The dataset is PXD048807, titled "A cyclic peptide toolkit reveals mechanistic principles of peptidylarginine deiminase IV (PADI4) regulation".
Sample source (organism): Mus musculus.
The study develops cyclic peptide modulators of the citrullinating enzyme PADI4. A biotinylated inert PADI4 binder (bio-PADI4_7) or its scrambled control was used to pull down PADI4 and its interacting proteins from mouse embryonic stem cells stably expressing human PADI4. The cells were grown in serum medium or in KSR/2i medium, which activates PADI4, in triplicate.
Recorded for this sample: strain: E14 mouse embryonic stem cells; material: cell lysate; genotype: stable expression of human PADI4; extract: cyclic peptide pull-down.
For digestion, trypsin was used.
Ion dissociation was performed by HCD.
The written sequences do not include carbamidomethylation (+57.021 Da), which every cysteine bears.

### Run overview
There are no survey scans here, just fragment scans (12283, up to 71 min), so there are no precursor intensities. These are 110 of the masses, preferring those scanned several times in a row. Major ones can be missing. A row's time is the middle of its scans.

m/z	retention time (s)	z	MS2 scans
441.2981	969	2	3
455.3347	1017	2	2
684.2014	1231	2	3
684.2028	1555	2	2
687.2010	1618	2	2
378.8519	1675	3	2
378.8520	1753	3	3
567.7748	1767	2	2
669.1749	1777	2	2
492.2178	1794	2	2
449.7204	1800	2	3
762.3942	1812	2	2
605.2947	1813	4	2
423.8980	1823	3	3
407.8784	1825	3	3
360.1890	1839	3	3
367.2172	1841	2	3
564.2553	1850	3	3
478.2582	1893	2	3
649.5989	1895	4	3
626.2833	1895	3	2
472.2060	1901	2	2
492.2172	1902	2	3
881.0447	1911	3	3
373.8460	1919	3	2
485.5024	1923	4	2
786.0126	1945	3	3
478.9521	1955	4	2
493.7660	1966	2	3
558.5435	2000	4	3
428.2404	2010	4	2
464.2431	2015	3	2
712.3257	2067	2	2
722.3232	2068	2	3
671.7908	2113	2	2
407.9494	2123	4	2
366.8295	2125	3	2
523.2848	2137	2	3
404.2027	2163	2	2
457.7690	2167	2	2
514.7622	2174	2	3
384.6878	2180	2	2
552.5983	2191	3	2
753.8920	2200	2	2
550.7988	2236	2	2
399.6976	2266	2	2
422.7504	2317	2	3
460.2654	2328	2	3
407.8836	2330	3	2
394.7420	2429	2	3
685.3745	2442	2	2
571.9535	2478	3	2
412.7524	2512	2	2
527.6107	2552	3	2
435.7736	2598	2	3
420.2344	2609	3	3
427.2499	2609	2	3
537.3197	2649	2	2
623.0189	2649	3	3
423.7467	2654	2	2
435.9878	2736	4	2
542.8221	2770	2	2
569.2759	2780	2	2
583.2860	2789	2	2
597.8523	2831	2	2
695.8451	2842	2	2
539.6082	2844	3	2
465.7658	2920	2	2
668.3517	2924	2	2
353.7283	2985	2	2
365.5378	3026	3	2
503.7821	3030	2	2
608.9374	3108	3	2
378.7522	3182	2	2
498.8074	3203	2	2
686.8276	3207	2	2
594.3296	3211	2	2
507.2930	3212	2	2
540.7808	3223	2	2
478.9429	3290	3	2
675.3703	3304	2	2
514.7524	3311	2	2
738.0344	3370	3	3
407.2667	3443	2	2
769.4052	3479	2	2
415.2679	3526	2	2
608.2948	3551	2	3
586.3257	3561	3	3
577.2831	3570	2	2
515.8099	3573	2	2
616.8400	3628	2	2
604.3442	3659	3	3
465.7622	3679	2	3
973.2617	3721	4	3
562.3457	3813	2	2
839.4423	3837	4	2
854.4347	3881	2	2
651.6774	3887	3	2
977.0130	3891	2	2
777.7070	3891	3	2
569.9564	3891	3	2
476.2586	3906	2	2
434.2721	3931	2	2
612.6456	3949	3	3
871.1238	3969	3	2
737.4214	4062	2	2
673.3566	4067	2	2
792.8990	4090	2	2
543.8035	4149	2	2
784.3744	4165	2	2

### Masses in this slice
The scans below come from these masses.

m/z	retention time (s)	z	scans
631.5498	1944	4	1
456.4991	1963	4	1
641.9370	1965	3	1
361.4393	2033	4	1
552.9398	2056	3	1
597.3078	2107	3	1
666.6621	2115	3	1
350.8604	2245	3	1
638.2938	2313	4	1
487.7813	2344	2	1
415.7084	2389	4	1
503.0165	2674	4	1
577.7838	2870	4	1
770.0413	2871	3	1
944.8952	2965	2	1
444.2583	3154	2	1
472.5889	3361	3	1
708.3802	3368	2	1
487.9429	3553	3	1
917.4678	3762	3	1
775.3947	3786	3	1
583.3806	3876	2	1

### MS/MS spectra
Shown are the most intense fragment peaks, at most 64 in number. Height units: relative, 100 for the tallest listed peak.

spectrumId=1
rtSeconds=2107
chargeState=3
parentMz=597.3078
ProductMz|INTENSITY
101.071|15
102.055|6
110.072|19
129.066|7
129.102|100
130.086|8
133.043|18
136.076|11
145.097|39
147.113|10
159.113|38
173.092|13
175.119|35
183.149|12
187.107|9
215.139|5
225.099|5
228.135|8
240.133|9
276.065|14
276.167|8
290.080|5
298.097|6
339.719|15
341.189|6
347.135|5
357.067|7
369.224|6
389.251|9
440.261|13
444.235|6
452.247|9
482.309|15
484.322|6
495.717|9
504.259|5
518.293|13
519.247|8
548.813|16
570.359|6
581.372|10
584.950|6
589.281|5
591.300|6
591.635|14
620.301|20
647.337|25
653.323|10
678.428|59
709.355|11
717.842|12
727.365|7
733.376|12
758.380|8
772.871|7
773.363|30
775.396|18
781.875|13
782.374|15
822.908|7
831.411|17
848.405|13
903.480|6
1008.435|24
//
Rank 1: KVQELCEKQEELTR
Confidence in the match: very high, 99%
Ions assigned:
- y1, 175.119
- y12-17^2, 773.363
- y5, 647.337
- y6, 775.396
- immonium C(cam), 133.043
- y13^2, 831.411
- y12^2 isotope, 782.374
- immonium Q, 101.071
- parent-17^3, 591.635
- y4, 518.293
- y12^2, 781.875
- y11^2, 717.842
- y10^2, 653.323
- y3, 389.251
- y7^2, 452.247
- y2, 276.167
- b6, 758.380
- y13-17^2, 822.908
- y12-18^2, 772.871
- parent-18^3, 591.300
- y7, 903.480
- immonium E, 102.055

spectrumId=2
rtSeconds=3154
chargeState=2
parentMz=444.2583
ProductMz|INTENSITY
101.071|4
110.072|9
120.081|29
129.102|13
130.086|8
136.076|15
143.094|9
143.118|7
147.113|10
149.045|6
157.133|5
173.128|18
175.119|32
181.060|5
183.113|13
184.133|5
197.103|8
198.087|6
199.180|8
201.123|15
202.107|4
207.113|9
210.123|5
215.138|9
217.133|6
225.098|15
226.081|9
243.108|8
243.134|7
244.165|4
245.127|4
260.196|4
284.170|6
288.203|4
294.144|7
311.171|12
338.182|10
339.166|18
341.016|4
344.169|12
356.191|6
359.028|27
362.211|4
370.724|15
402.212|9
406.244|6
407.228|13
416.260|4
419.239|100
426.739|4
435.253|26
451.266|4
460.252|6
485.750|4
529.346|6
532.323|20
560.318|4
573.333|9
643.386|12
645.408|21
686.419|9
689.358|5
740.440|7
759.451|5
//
Rank 1: QNLIPFR
Confidence in the match: very high, 99%
Ions assigned:
- y3, 419.239
- y1, 175.119
- immonium F, 120.081
- parent-18^2, 435.253
- y5, 645.408
- y4, 532.323
- b3-17, 339.166
- b2-18, 225.098
- b3-18, 338.182
- y3-17, 402.212
- b2-17, 226.081
- b2, 243.108
- b3, 356.191
- int PF-28, 217.133
- y6, 759.451
- b4-18, 451.266
- a1, 101.071
- int PF, 245.127

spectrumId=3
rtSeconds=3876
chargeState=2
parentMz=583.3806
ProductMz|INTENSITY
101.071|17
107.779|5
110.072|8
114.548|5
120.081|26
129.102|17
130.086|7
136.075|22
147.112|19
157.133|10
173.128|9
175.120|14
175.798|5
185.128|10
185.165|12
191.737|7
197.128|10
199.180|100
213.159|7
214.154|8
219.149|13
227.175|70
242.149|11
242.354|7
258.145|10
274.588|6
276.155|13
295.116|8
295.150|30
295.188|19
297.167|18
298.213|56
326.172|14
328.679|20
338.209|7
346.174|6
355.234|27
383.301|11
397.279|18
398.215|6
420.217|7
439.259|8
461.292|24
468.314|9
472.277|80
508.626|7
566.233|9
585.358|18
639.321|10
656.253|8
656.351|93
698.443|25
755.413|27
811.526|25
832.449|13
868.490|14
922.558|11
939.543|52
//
Rank 1: LLQLLLPVEK
Confidence in the match: very high, 99%
Ions assigned:
- a2, 199.180
- y4, 472.277
- b2, 227.175
- b3, 355.234
- y6, 698.443
- y7, 811.526
- y8-18^2, 461.292
- y1, 147.112
- y5, 585.358
- y1-18, 129.102
- immonium Q, 101.071
- int PVE, 326.172
- y2, 276.155
- y8-17, 922.558
- y2-18, 258.145
- b4, 468.314
- b3-17, 338.209
- y1-17, 130.086
Likely also present: ILALVPPWTR, 2+, precursor 583.36. Ions: y1 175.120, b3 298.213, y5 656.351, y6 755.413, y8 939.543

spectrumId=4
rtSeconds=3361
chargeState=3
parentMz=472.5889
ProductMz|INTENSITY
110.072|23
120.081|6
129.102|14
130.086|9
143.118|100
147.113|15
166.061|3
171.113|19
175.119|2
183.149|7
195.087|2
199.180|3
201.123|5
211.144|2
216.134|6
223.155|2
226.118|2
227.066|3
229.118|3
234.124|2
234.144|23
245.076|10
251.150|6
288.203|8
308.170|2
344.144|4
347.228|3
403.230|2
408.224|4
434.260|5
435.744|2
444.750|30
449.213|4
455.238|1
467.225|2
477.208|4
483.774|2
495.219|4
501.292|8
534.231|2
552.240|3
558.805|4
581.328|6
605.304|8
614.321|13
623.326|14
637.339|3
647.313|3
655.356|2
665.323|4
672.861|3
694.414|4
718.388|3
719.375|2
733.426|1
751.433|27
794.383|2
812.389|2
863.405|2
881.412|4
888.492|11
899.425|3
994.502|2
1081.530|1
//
Rank 1: AVEDIHGLFSLSK
Confidence in the match: very high, 99%
Ions assigned:
- a2, 143.118
- y8^2, 444.750
- y7, 751.433
- immonium H, 110.072
- y2, 234.144
- b2, 171.113
- y1, 147.113
- y11^2, 623.326
- y1-18, 129.102
- y11-18^2, 614.321
- y8, 888.492
- int ED, 245.076
- y1-17, 130.086
- y9^2, 501.292
- y2-18, 216.134
- y5, 581.328
- int IH, 251.150
- immonium F, 120.081
- y4, 434.260
- int SL, 201.123
- int EDIH, 495.219
- y10^2, 558.805
- int VED, 344.144
- y6, 694.414
- b6, 665.323
- int ED-18, 227.066
- y3, 347.228
- int VE, 229.118
- b6-18, 647.313
- y12^2, 672.861
- int IH-28, 223.155
- int HG, 195.087
- int IHG, 308.170
- y8-18^2, 435.744
- y7-18, 733.426
- int HGLF, 455.238

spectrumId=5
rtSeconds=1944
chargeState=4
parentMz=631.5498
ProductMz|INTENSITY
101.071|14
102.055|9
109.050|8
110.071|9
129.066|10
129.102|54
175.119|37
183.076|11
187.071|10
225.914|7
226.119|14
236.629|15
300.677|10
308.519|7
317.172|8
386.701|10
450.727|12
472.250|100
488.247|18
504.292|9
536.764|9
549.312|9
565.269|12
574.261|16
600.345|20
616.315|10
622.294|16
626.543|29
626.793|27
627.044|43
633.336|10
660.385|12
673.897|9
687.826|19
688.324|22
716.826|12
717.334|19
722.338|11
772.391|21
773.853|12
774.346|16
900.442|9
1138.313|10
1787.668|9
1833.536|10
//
Rank 1: VREFKGEENGIDCSQGDKPAER with an M+2 precursor
Confidence in the match: high, 90%
Ions assigned:
- y4, 472.250
- parent-17^4 isotope, 627.044
- y1, 175.119
- parent-18^4, 626.543
- parent-17^4, 626.793
- y12^2, 688.324
- y7, 772.391
- y5, 600.345
- b12^2, 687.826
- b8^2, 488.247
- y10^2, 574.261
- y4^2, 236.629
- immonium Q, 101.071
- b5, 660.385
- y14^2, 773.853
- y8^2, 450.727
- y13^2, 716.826
- b10-17^2, 565.269
- y5^2, 300.677
- y7^2, 386.701
- int GE, 187.071
- b9-17^2, 536.764
- y8, 900.442
- immonium E, 102.055

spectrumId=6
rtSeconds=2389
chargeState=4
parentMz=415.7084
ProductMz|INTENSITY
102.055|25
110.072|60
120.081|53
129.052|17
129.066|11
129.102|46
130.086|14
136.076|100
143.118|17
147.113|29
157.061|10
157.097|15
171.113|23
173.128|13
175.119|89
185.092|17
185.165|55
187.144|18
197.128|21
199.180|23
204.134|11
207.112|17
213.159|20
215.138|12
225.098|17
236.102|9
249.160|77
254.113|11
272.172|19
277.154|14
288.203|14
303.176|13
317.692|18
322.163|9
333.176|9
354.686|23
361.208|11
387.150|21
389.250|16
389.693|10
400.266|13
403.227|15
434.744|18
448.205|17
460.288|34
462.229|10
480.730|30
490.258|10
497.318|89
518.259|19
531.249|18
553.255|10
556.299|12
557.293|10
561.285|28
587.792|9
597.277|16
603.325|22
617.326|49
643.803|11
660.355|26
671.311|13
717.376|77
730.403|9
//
Rank 1: YLPSSDEFSHPPKR
Confidence in the match: very high, 99%
Ions assigned:
- immonium Y, 136.076
- y4, 497.318
- y1, 175.119
- y4^2, 249.160
- immonium H, 110.072
- immonium F, 120.081
- immonium E, 102.055
- int PSSD, 387.150
- y5^2, 317.692
- y7^2, 434.744
- b2, 277.154
- y3, 400.266
- y6^2, 361.208
- y11^2, 643.803
- y8-18^2, 490.258
- y8^3, 333.176

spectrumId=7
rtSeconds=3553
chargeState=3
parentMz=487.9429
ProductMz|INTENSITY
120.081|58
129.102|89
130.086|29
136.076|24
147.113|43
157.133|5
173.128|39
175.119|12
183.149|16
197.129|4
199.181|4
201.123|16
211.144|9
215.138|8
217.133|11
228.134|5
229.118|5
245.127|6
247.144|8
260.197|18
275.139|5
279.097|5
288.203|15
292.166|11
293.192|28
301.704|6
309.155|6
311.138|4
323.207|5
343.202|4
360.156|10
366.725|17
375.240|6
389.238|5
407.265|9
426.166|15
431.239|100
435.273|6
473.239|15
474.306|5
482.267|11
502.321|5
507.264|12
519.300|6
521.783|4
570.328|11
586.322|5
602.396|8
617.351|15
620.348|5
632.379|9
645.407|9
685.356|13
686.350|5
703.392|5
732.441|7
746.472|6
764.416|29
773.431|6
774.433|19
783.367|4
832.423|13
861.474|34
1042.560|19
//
Rank 1: KYKPLFDYFIK
Confidence in the match: very high, 99%
Ions assigned:
- y1-18, 129.102
- immonium F, 120.081
- y1, 147.113
- y1-17, 130.086
- immonium Y, 136.076
- y8, 1042.560
- y2, 260.197
- int PLFD, 473.239
- int FDY, 426.166
- y5, 685.356
- y6, 832.423
- parent-17^3, 482.267
- y4, 570.328
- b2, 292.166
- y3, 407.265
- b2-17, 275.139
- b6^2, 389.238
- y8^2, 521.783
- int PLFDYF, 783.367

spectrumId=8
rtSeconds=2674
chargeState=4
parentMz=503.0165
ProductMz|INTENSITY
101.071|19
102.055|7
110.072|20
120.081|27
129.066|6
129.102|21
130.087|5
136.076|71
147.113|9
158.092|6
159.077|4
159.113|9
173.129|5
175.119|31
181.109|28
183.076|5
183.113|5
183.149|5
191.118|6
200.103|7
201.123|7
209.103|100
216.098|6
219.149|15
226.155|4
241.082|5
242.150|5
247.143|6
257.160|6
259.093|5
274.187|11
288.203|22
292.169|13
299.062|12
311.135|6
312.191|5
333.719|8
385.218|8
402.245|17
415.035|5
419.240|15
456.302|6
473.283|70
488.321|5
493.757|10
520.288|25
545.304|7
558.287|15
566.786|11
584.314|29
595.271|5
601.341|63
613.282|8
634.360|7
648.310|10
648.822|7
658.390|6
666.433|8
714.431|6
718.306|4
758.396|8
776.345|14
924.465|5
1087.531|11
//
Rank 1: HAPLTPKEEEYLQAQVR
Confidence in the match: very high, 99%
Ions assigned:
- b2, 209.103
- immonium Y, 136.076
- y4, 473.283
- y5, 601.341
- y1, 175.119
- y5-17, 584.314
- a2, 181.109
- b5, 520.288
- immonium H, 110.072
- immonium Q, 101.071
- y3, 402.245
- b4, 419.240
- int PKEEEY, 776.345
- b10^2, 566.786
- y2, 274.187
- int PKEEE, 613.282
- y3-17, 385.218
- int QA, 200.103
- immonium E, 102.055
- y6, 714.431
- y1-17, 158.092
- y2-17, 257.160
- int EE, 259.093
- int PLT, 312.191
- int EE-18, 241.082
- int LQ, 242.150
- int PK, 226.155

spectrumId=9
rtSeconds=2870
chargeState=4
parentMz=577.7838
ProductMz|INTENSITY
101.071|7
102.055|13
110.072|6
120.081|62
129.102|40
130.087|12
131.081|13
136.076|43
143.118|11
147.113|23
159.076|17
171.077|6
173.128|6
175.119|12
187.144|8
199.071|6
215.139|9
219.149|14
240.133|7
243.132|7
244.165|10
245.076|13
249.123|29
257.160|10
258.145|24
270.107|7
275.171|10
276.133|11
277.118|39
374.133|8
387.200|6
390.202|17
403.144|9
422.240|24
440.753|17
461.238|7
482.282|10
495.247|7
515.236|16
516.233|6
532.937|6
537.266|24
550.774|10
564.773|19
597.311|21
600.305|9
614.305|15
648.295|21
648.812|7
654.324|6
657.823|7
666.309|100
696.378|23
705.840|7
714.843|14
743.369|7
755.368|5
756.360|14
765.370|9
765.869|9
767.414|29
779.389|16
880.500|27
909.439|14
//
Rank 1: ASEDLKTHM(+15.99)VVSNTLEDFQK
Confidence in the match: very high, 99%
Ions assigned:
- y5, 666.309
- immonium F, 120.081
- y1-18, 129.102
- y2-17, 258.145
- y4, 537.266
- y3, 422.240
- y1, 147.113
- y5-18, 648.295
- b10^2, 564.773
- y6^2, 390.202
- b2, 159.076
- y6, 779.389
- b9^2, 515.236
- b11^2, 614.305
- b13^2, 714.843
- b14-18^2, 756.360
- int ED, 245.076
- a2, 131.081
- immonium E, 102.055
- y1-17, 130.087
- int FQ, 276.133
- y2, 275.171
- y2-18, 257.160
- int TL, 215.139
- b14^2 isotope, 765.869
- b4, 403.144
- b14^2, 765.370
- int TL-28, 187.144
- b12-18^2, 648.812
- int LE, 243.132
- b3-18, 270.107
- b12^2, 657.823
- immonium Q, 101.071
- b13-18^2, 705.840
- immonium H, 110.072
- b5, 516.233

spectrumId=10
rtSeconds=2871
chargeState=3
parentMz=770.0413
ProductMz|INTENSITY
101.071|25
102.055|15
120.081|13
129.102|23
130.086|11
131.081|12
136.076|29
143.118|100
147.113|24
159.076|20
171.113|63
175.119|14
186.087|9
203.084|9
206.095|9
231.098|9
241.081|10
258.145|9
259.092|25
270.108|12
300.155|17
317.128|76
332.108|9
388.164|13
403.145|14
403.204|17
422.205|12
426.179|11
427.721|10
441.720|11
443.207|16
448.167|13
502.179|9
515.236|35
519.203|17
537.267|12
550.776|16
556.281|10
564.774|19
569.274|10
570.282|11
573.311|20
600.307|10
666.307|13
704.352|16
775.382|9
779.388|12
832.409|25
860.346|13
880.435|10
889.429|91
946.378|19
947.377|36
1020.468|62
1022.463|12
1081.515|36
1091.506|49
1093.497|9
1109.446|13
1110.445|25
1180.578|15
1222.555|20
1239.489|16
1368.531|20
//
The same neutral mass as scan 9, in a different charge state and at about the same time. The peaks in common include scan 9's b2, b4, b9^2, b10^2, y1, y4, y5 and y6.
Rank 1: ASEDLKTHM(+15.99)VVSNTLEDFQK
Confidence in the match: very high, 99%
Ions assigned:
- y9, 1081.515
- b9^2, 515.236
- immonium Q, 101.071
- y1, 147.113
- y1-18, 129.102
- b2, 159.076
- b10^2, 564.774
- y10, 1180.578
- immonium E, 102.055
- b4, 403.145
- immonium F, 120.081
- y5, 666.307
- b3-18, 270.108
- y4, 537.267
- y6, 779.388
- a2, 131.081
- b8^2, 441.720
- y1-17, 130.086
- y7, 880.435
- int SED, 332.108
- y2-17, 258.145

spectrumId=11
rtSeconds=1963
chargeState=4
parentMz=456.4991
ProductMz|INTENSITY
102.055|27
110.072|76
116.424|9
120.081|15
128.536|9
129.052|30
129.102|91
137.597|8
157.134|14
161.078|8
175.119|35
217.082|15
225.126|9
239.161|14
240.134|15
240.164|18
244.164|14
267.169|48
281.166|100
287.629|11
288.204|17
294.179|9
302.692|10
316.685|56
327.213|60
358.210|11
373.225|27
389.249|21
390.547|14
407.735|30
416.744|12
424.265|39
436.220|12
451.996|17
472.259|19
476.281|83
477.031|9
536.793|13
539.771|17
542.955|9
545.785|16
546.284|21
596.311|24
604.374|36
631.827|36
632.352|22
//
Rank 1: RVAPHALSEEEKSTLR
Confidence in the match: very high, 99%
Ions assigned:
- b5^2, 281.166
- y4, 476.281
- immonium H, 110.072
- b3, 327.213
- b6^2, 316.685
- b4, 424.265
- y11^2, 631.827
- y5, 604.374
- y1, 175.119
- b8-18^2, 407.735
- b7^2, 373.225
- immonium E, 102.055
- y10^2, 596.311
- b10^2 isotope, 546.284
- y3, 389.249
- b9-18^2, 472.259
- y2, 288.204
- parent-18^4, 451.996
- y9^2, 539.771
- b10^2, 545.785
- b2-17^2, 120.081
- int SE, 217.082
- b8^2, 416.744
- y6-18^2, 358.210
- y5^2, 302.692
- y5-17^2, 294.179

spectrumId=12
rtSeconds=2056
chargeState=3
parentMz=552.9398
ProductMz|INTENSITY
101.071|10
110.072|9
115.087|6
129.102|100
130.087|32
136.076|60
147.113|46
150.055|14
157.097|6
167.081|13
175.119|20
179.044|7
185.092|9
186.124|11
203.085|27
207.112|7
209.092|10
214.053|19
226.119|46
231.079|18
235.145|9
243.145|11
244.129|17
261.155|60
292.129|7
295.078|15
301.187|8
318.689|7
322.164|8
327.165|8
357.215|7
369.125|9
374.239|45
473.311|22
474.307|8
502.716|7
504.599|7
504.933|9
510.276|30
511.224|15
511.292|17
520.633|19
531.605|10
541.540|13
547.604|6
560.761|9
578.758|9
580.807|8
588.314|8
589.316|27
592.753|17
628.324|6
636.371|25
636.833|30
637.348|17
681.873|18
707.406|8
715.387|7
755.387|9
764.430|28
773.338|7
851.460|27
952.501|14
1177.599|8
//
Rank 1: M(+15.99)M(+15.99)GKPQTSGAYVLNK
Confidence in the match: very high, 99%
Ions assigned:
- y1-18, 129.102
- y2, 261.155
- immonium Y, 136.076
- int PQ, 226.119
- y1, 147.113
- y3, 374.239
- y1-17, 130.087
- y7, 764.430
- y11^2, 589.316
- y8, 851.460
- y5, 636.371
- y4, 473.311
- b2-64, 231.079
- y13^2, 681.873
- y2-17, 244.129
- b11^2, 592.753
- b10^2, 511.224
- b2, 295.078
- y9, 952.501
- int GK, 186.124
- y2-18, 243.145
- immonium Q, 101.071
- parent-64^3, 531.605
- y14^2, 755.387
- int PQT, 327.165
- y11-17^2, 580.807
- y6, 707.406
- y5^2, 318.689
- y3-17, 357.215
- b10-17^2, 502.716
- int GAY, 292.129

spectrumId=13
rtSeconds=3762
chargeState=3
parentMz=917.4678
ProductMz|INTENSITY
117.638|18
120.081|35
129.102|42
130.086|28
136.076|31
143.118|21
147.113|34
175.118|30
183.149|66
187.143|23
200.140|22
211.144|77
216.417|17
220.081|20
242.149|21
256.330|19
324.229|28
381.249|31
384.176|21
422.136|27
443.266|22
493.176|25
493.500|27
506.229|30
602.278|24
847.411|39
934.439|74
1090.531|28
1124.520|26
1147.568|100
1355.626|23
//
Rank 1: EM(+15.99)YALTQGTIPIIGVGGVSSGQDALEK
Confidence in the match: low, 60%
Other candidates: something unlisted, low, 40%
Ions assigned:
- y12, 1147.568
- int IP, 211.144
- y9, 934.439
- int IP-28, 183.149
- y1-18, 129.102
- y8, 847.411
- y1, 147.113
- immonium Y, 136.076
- int PIIG, 381.249
- y1-17, 130.086
- y11, 1090.531
- int IPI, 324.229
- b3-18, 422.136
- b10, 1124.520
- b4-18, 493.176

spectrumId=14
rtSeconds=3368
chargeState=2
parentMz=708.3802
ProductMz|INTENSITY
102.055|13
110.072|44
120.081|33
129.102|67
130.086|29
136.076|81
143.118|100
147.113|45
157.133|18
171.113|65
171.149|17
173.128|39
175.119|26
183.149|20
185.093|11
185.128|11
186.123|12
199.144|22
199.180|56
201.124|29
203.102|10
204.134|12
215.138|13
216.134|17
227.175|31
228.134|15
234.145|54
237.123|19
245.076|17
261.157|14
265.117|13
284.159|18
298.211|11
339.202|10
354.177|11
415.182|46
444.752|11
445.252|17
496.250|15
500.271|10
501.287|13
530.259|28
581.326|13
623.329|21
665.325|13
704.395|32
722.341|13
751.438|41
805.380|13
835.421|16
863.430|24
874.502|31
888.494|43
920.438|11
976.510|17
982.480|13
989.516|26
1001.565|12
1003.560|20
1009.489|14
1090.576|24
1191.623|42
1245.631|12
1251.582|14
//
Same neutral mass as scan 4, in a different charge state and at about the same time. Recurring here: that scan's y1, y2, y5, y7, y8, y8^2, y9^2 and y11^2.
Rank 1: AVEDIHGLFSLSK
Confidence in the match: very high, 99%
Ions assigned:
- a2, 143.118
- y1-18, 129.102
- b2, 171.113
- y2, 234.145
- b4, 415.182
- y1, 147.113
- immonium H, 110.072
- y8, 888.494
- y7, 751.438
- int SL-28, 173.128
- immonium F, 120.081
- int SL, 201.124
- y1-17, 130.086
- y11^2, 623.329
- y2-18, 216.134
- int ED, 245.076
- b8, 835.421
- b6, 665.325
- immonium E, 102.055
- y9^2, 501.287
- y5, 581.326
- b7, 722.341
- b9, 982.480
- y11, 1245.631
- y9, 1001.565
- y8^2, 444.752
- y6-17^2, 339.202

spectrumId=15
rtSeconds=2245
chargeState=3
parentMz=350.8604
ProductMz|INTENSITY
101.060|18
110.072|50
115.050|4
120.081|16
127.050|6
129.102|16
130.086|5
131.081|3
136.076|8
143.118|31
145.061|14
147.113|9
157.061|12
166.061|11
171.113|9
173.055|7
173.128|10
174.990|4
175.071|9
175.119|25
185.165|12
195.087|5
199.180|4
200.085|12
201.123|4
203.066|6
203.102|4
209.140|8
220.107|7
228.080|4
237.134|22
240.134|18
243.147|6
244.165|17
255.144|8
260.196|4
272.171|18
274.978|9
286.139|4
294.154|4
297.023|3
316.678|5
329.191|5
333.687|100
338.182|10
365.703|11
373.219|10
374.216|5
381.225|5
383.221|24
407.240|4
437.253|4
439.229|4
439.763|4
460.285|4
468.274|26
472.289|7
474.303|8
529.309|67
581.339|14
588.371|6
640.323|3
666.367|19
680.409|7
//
Rank 1: N(+0.98)GLVHGVTPR
Confidence in the match: very high, 99%
Ions assigned:
- y6^2, 333.687
- y5, 529.309
- immonium H, 110.072
- int GL-28, 143.118
- y9^2, 468.274
- y1, 175.119
- y7^2, 383.221
- int VH, 237.134
- y6, 666.367
- y2, 272.171
- a2, 145.061
- y3, 373.219
- int VT-28, 173.128
- int GL, 171.113
- y2-17, 255.144
- int VH-28, 209.140
- b2, 173.055
- y4, 472.289
- y7-18^2, 374.216
- int HG, 195.087
- int VHG, 294.154
- int GLVH, 407.240
- int VT, 201.123
- y8^2, 439.763
- b3, 286.139

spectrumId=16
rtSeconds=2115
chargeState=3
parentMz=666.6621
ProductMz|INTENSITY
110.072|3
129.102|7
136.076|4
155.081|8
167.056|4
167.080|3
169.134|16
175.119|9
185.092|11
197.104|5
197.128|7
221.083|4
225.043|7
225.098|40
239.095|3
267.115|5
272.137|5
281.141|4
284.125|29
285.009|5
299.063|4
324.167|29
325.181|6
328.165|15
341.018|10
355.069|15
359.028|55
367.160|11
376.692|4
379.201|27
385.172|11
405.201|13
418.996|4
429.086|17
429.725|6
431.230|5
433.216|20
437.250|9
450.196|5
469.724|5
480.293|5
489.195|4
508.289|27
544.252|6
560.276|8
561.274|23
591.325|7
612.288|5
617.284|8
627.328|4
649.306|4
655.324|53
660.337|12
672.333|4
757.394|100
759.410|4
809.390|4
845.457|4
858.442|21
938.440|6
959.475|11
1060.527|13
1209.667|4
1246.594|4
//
Rank 1: SHVLAM(+15.99)PGETTTPVQGSNR
Confidence in the match: very high, 99%
Ions assigned:
- y7, 757.394
- b6, 655.324
- b2, 225.098
- int PGE, 284.125
- b3, 324.167
- y7^2, 379.201
- b5, 508.289
- y5, 561.274
- y8, 858.442
- y4, 433.216
- int PV-28, 169.134
- b6^2, 328.165
- y10, 1060.527
- b8^2, 405.201
- y6, 660.337
- int PGET, 385.172
- y1, 175.119
- b4, 437.250
- int PG, 155.081
- b6-64, 591.325
- int PV, 197.128
- y8^2, 429.725
- y5-17, 544.252
- b9, 938.440
- b12-18^2, 612.288
- b9^2, 469.724
- a2, 197.104
- y2-17, 272.137
- a5, 480.293
- int VLAM(+15.99), 431.230
- y13^2, 672.333
- y5^2, 281.141
- a6, 627.328
- b8, 809.390
- y12, 1246.594
- b7^2, 376.692
- immonium H, 110.072

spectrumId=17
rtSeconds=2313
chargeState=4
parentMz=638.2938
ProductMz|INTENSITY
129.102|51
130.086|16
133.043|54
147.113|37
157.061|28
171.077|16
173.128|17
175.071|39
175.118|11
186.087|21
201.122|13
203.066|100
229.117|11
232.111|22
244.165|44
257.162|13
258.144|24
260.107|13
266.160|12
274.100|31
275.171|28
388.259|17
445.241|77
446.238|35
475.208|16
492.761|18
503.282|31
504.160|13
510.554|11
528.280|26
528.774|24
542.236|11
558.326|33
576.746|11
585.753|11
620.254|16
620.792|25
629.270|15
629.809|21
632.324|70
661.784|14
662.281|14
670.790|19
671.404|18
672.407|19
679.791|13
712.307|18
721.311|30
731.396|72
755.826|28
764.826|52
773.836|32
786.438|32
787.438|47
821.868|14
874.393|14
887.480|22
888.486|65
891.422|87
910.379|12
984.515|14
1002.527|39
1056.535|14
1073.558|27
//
Rank 1: KHKDNEDESSSTTSLCVEDIQK
Confidence in the match: very high, 99%
Ions assigned:
- y7, 891.422
- y6, 731.396
- y5, 632.324
- immonium C(cam), 133.043
- b14-18^2, 764.826
- y1-18, 129.102
- y1, 147.113
- b14^2, 773.836
- y4, 503.282
- b13-18^2, 721.311
- y2, 275.171
- y2-17, 258.144
- b12-18^2, 670.790
- y3, 388.259
- y1-17, 130.086
- b11^2, 629.270
- y7-17, 874.393
- b15-17^2, 821.868
- y2-18, 257.162
- b12^2, 679.791
- b16^2, 910.379
- b2, 266.160
- b10^2, 585.753
- b10-18^2, 576.746
- b9^2, 542.236

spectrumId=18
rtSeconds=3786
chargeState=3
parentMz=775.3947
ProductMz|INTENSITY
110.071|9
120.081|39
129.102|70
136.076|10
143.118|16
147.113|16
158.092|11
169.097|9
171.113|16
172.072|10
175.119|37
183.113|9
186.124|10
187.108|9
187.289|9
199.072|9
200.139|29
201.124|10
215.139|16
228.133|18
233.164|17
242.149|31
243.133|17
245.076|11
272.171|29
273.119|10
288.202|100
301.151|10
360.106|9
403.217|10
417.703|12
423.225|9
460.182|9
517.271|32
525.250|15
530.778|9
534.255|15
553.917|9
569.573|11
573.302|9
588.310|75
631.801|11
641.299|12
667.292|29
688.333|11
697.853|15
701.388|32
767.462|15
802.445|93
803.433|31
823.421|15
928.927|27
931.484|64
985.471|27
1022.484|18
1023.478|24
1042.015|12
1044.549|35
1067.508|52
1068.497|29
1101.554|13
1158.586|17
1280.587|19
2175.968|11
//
Rank 1: NGTKPPLDEDVNLETIANDLR
Confidence in the match: very high, 99%
Ions assigned:
- y2, 288.202
- y7, 802.445
- y5, 588.310
- y8, 931.484
- b10, 1067.508
- y1, 175.119
- y9, 1044.549
- y4, 517.271
- y6, 701.388
- int NL-28, 200.139
- int PPLDED, 667.292
- b12, 1280.587
- int NL, 228.133
- int LE, 243.133
- int TI, 215.139
- b10-18^2, 525.250
- b8, 823.421
- b10^2, 534.255
- y1-17, 158.092
- b12-18^2, 631.801
- b13-18^2, 688.333
- int DE, 245.076
- b8-18^2, 403.217
- b3, 273.119
- b2, 172.072
- int PPLD, 423.225
- int DED, 360.106

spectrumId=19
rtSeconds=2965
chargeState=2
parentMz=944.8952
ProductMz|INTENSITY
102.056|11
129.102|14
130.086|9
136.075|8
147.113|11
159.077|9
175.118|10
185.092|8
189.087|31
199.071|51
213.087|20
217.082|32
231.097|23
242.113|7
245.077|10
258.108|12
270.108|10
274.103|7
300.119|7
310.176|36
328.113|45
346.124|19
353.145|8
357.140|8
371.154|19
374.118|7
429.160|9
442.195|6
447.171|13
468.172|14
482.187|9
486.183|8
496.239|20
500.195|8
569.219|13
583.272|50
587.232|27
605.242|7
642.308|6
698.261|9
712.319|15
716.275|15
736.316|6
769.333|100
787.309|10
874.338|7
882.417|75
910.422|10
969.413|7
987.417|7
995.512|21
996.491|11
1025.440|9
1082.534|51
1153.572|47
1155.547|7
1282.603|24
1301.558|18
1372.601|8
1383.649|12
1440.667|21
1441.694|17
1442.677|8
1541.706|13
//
Rank 1: unidentified

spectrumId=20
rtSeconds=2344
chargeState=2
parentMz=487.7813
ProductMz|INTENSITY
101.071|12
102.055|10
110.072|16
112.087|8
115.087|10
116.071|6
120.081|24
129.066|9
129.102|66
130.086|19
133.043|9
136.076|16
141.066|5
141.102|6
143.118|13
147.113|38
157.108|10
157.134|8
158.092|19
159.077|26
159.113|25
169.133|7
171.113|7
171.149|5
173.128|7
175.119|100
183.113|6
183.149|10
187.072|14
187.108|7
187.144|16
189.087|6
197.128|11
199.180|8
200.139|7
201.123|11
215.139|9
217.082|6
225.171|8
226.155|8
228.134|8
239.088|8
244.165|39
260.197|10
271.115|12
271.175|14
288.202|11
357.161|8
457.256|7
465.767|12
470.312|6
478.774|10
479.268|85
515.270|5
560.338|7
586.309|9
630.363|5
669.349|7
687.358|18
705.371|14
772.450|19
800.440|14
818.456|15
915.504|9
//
Rank 1: RLNMATLR
Confidence in the match: very high, 99%
Ions assigned:
- y1, 175.119
- parent-17^2, 479.268
- y1-17, 158.092
- a7, 772.450
- b6, 687.358
- y7, 818.456
- y2-17, 271.175
- b7, 800.440
- y6, 705.371
- y2, 288.202
- parent-18^2, 478.774
- y1-18, 157.108
- b5, 586.309
- immonium R-17, 112.087
- b6-18, 669.349
- b4, 515.270

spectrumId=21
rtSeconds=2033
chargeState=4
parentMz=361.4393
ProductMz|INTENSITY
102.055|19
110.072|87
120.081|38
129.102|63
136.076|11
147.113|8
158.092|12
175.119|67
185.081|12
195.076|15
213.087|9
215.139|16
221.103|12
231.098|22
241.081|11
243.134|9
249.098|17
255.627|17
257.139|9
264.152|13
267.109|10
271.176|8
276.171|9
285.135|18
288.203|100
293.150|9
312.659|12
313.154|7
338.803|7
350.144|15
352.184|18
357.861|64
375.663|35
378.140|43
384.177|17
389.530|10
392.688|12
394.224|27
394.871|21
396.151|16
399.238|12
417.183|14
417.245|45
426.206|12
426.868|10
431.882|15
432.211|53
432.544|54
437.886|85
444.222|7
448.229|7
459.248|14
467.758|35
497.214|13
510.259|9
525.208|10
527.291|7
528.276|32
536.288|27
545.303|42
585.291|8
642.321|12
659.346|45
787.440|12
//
Rank 1: LEEHFKNQELR
Confidence in the match: very high, 99%
Ions assigned:
- y2, 288.203
- immonium H, 110.072
- y1, 175.119
- y8^3, 357.861
- y5, 659.346
- y3, 417.245
- int EEH-18, 378.140
- y4, 545.303
- immonium F, 120.081
- y7^2, 467.758
- y4-17, 528.276
- y6^2, 394.224
- y8^2, 536.288
- immonium E, 102.055
- int HF, 285.135
- int EH-18, 249.098
- a2, 215.139
- int EEH, 396.151
- y7-17^2, 459.248
- y4-18^2, 264.152
- y5-17, 642.321
- y1-17, 158.092
- y3-18, 399.238
- y6, 787.440
- int EH, 267.109
- int FK, 276.171
- b2, 243.134
- int HF-28, 257.139
- y2-17, 271.176
- y4-18, 527.291

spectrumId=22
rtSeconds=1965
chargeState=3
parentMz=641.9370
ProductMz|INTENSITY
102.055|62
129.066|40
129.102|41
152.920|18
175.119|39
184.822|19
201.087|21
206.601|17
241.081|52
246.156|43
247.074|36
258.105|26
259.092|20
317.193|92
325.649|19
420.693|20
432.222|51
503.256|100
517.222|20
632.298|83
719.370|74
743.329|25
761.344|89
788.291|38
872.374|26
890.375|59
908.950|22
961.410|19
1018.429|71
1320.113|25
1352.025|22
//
Rank 1: ECKDGSEVGAEEEADAAR with an M+1 precursor
Confidence in the match: very high, 99%
Ions assigned:
- y5, 503.256
- y3, 317.193
- y7, 761.344
- y6, 632.298
- y10, 1018.429
- a1, 102.055
- y8, 890.375
- int EE-18, 241.081
- y4, 432.222
- y2, 246.156
- int GA, 129.066
- y1, 175.119
- b7-18, 788.291
- y8-18, 872.374
- y7-18, 743.329
- int AE, 201.087
- int EE, 259.092
- b10^2, 517.222
- y9, 961.410

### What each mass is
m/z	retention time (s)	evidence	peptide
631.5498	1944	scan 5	VREFKGEENGIDCSQGDKPAER with an M+2 precursor
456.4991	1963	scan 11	RVAPHALSEEEKSTLR
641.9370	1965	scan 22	ECKDGSEVGAEEEADAAR with an M+1 precursor
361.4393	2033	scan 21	LEEHFKNQELR
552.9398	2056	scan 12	M(+15.99)M(+15.99)GKPQTSGAYVLNK
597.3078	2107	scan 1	KVQELCEKQEELTR
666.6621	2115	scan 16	SHVLAM(+15.99)PGETTTPVQGSNR
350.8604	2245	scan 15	N(+0.98)GLVHGVTPR
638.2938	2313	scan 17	KHKDNEDESSSTTSLCVEDIQK
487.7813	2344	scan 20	RLNMATLR
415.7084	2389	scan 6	YLPSSDEFSHPPKR
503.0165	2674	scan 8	HAPLTPKEEEYLQAQVR
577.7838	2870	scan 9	ASEDLKTHM(+15.99)VVSNTLEDFQK
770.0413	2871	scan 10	ASEDLKTHM(+15.99)VVSNTLEDFQK
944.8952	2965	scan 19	unlabelled
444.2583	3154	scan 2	QNLIPFR
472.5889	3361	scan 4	AVEDIHGLFSLSK
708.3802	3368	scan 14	AVEDIHGLFSLSK
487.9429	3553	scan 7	KYKPLFDYFIK
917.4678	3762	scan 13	EM(+15.99)YALTQGTIPIIGVGGVSSGQDALEK (uncertain)
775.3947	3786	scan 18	NGTKPPLDEDVNLETIANDLR
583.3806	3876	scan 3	LLQLLLPVEK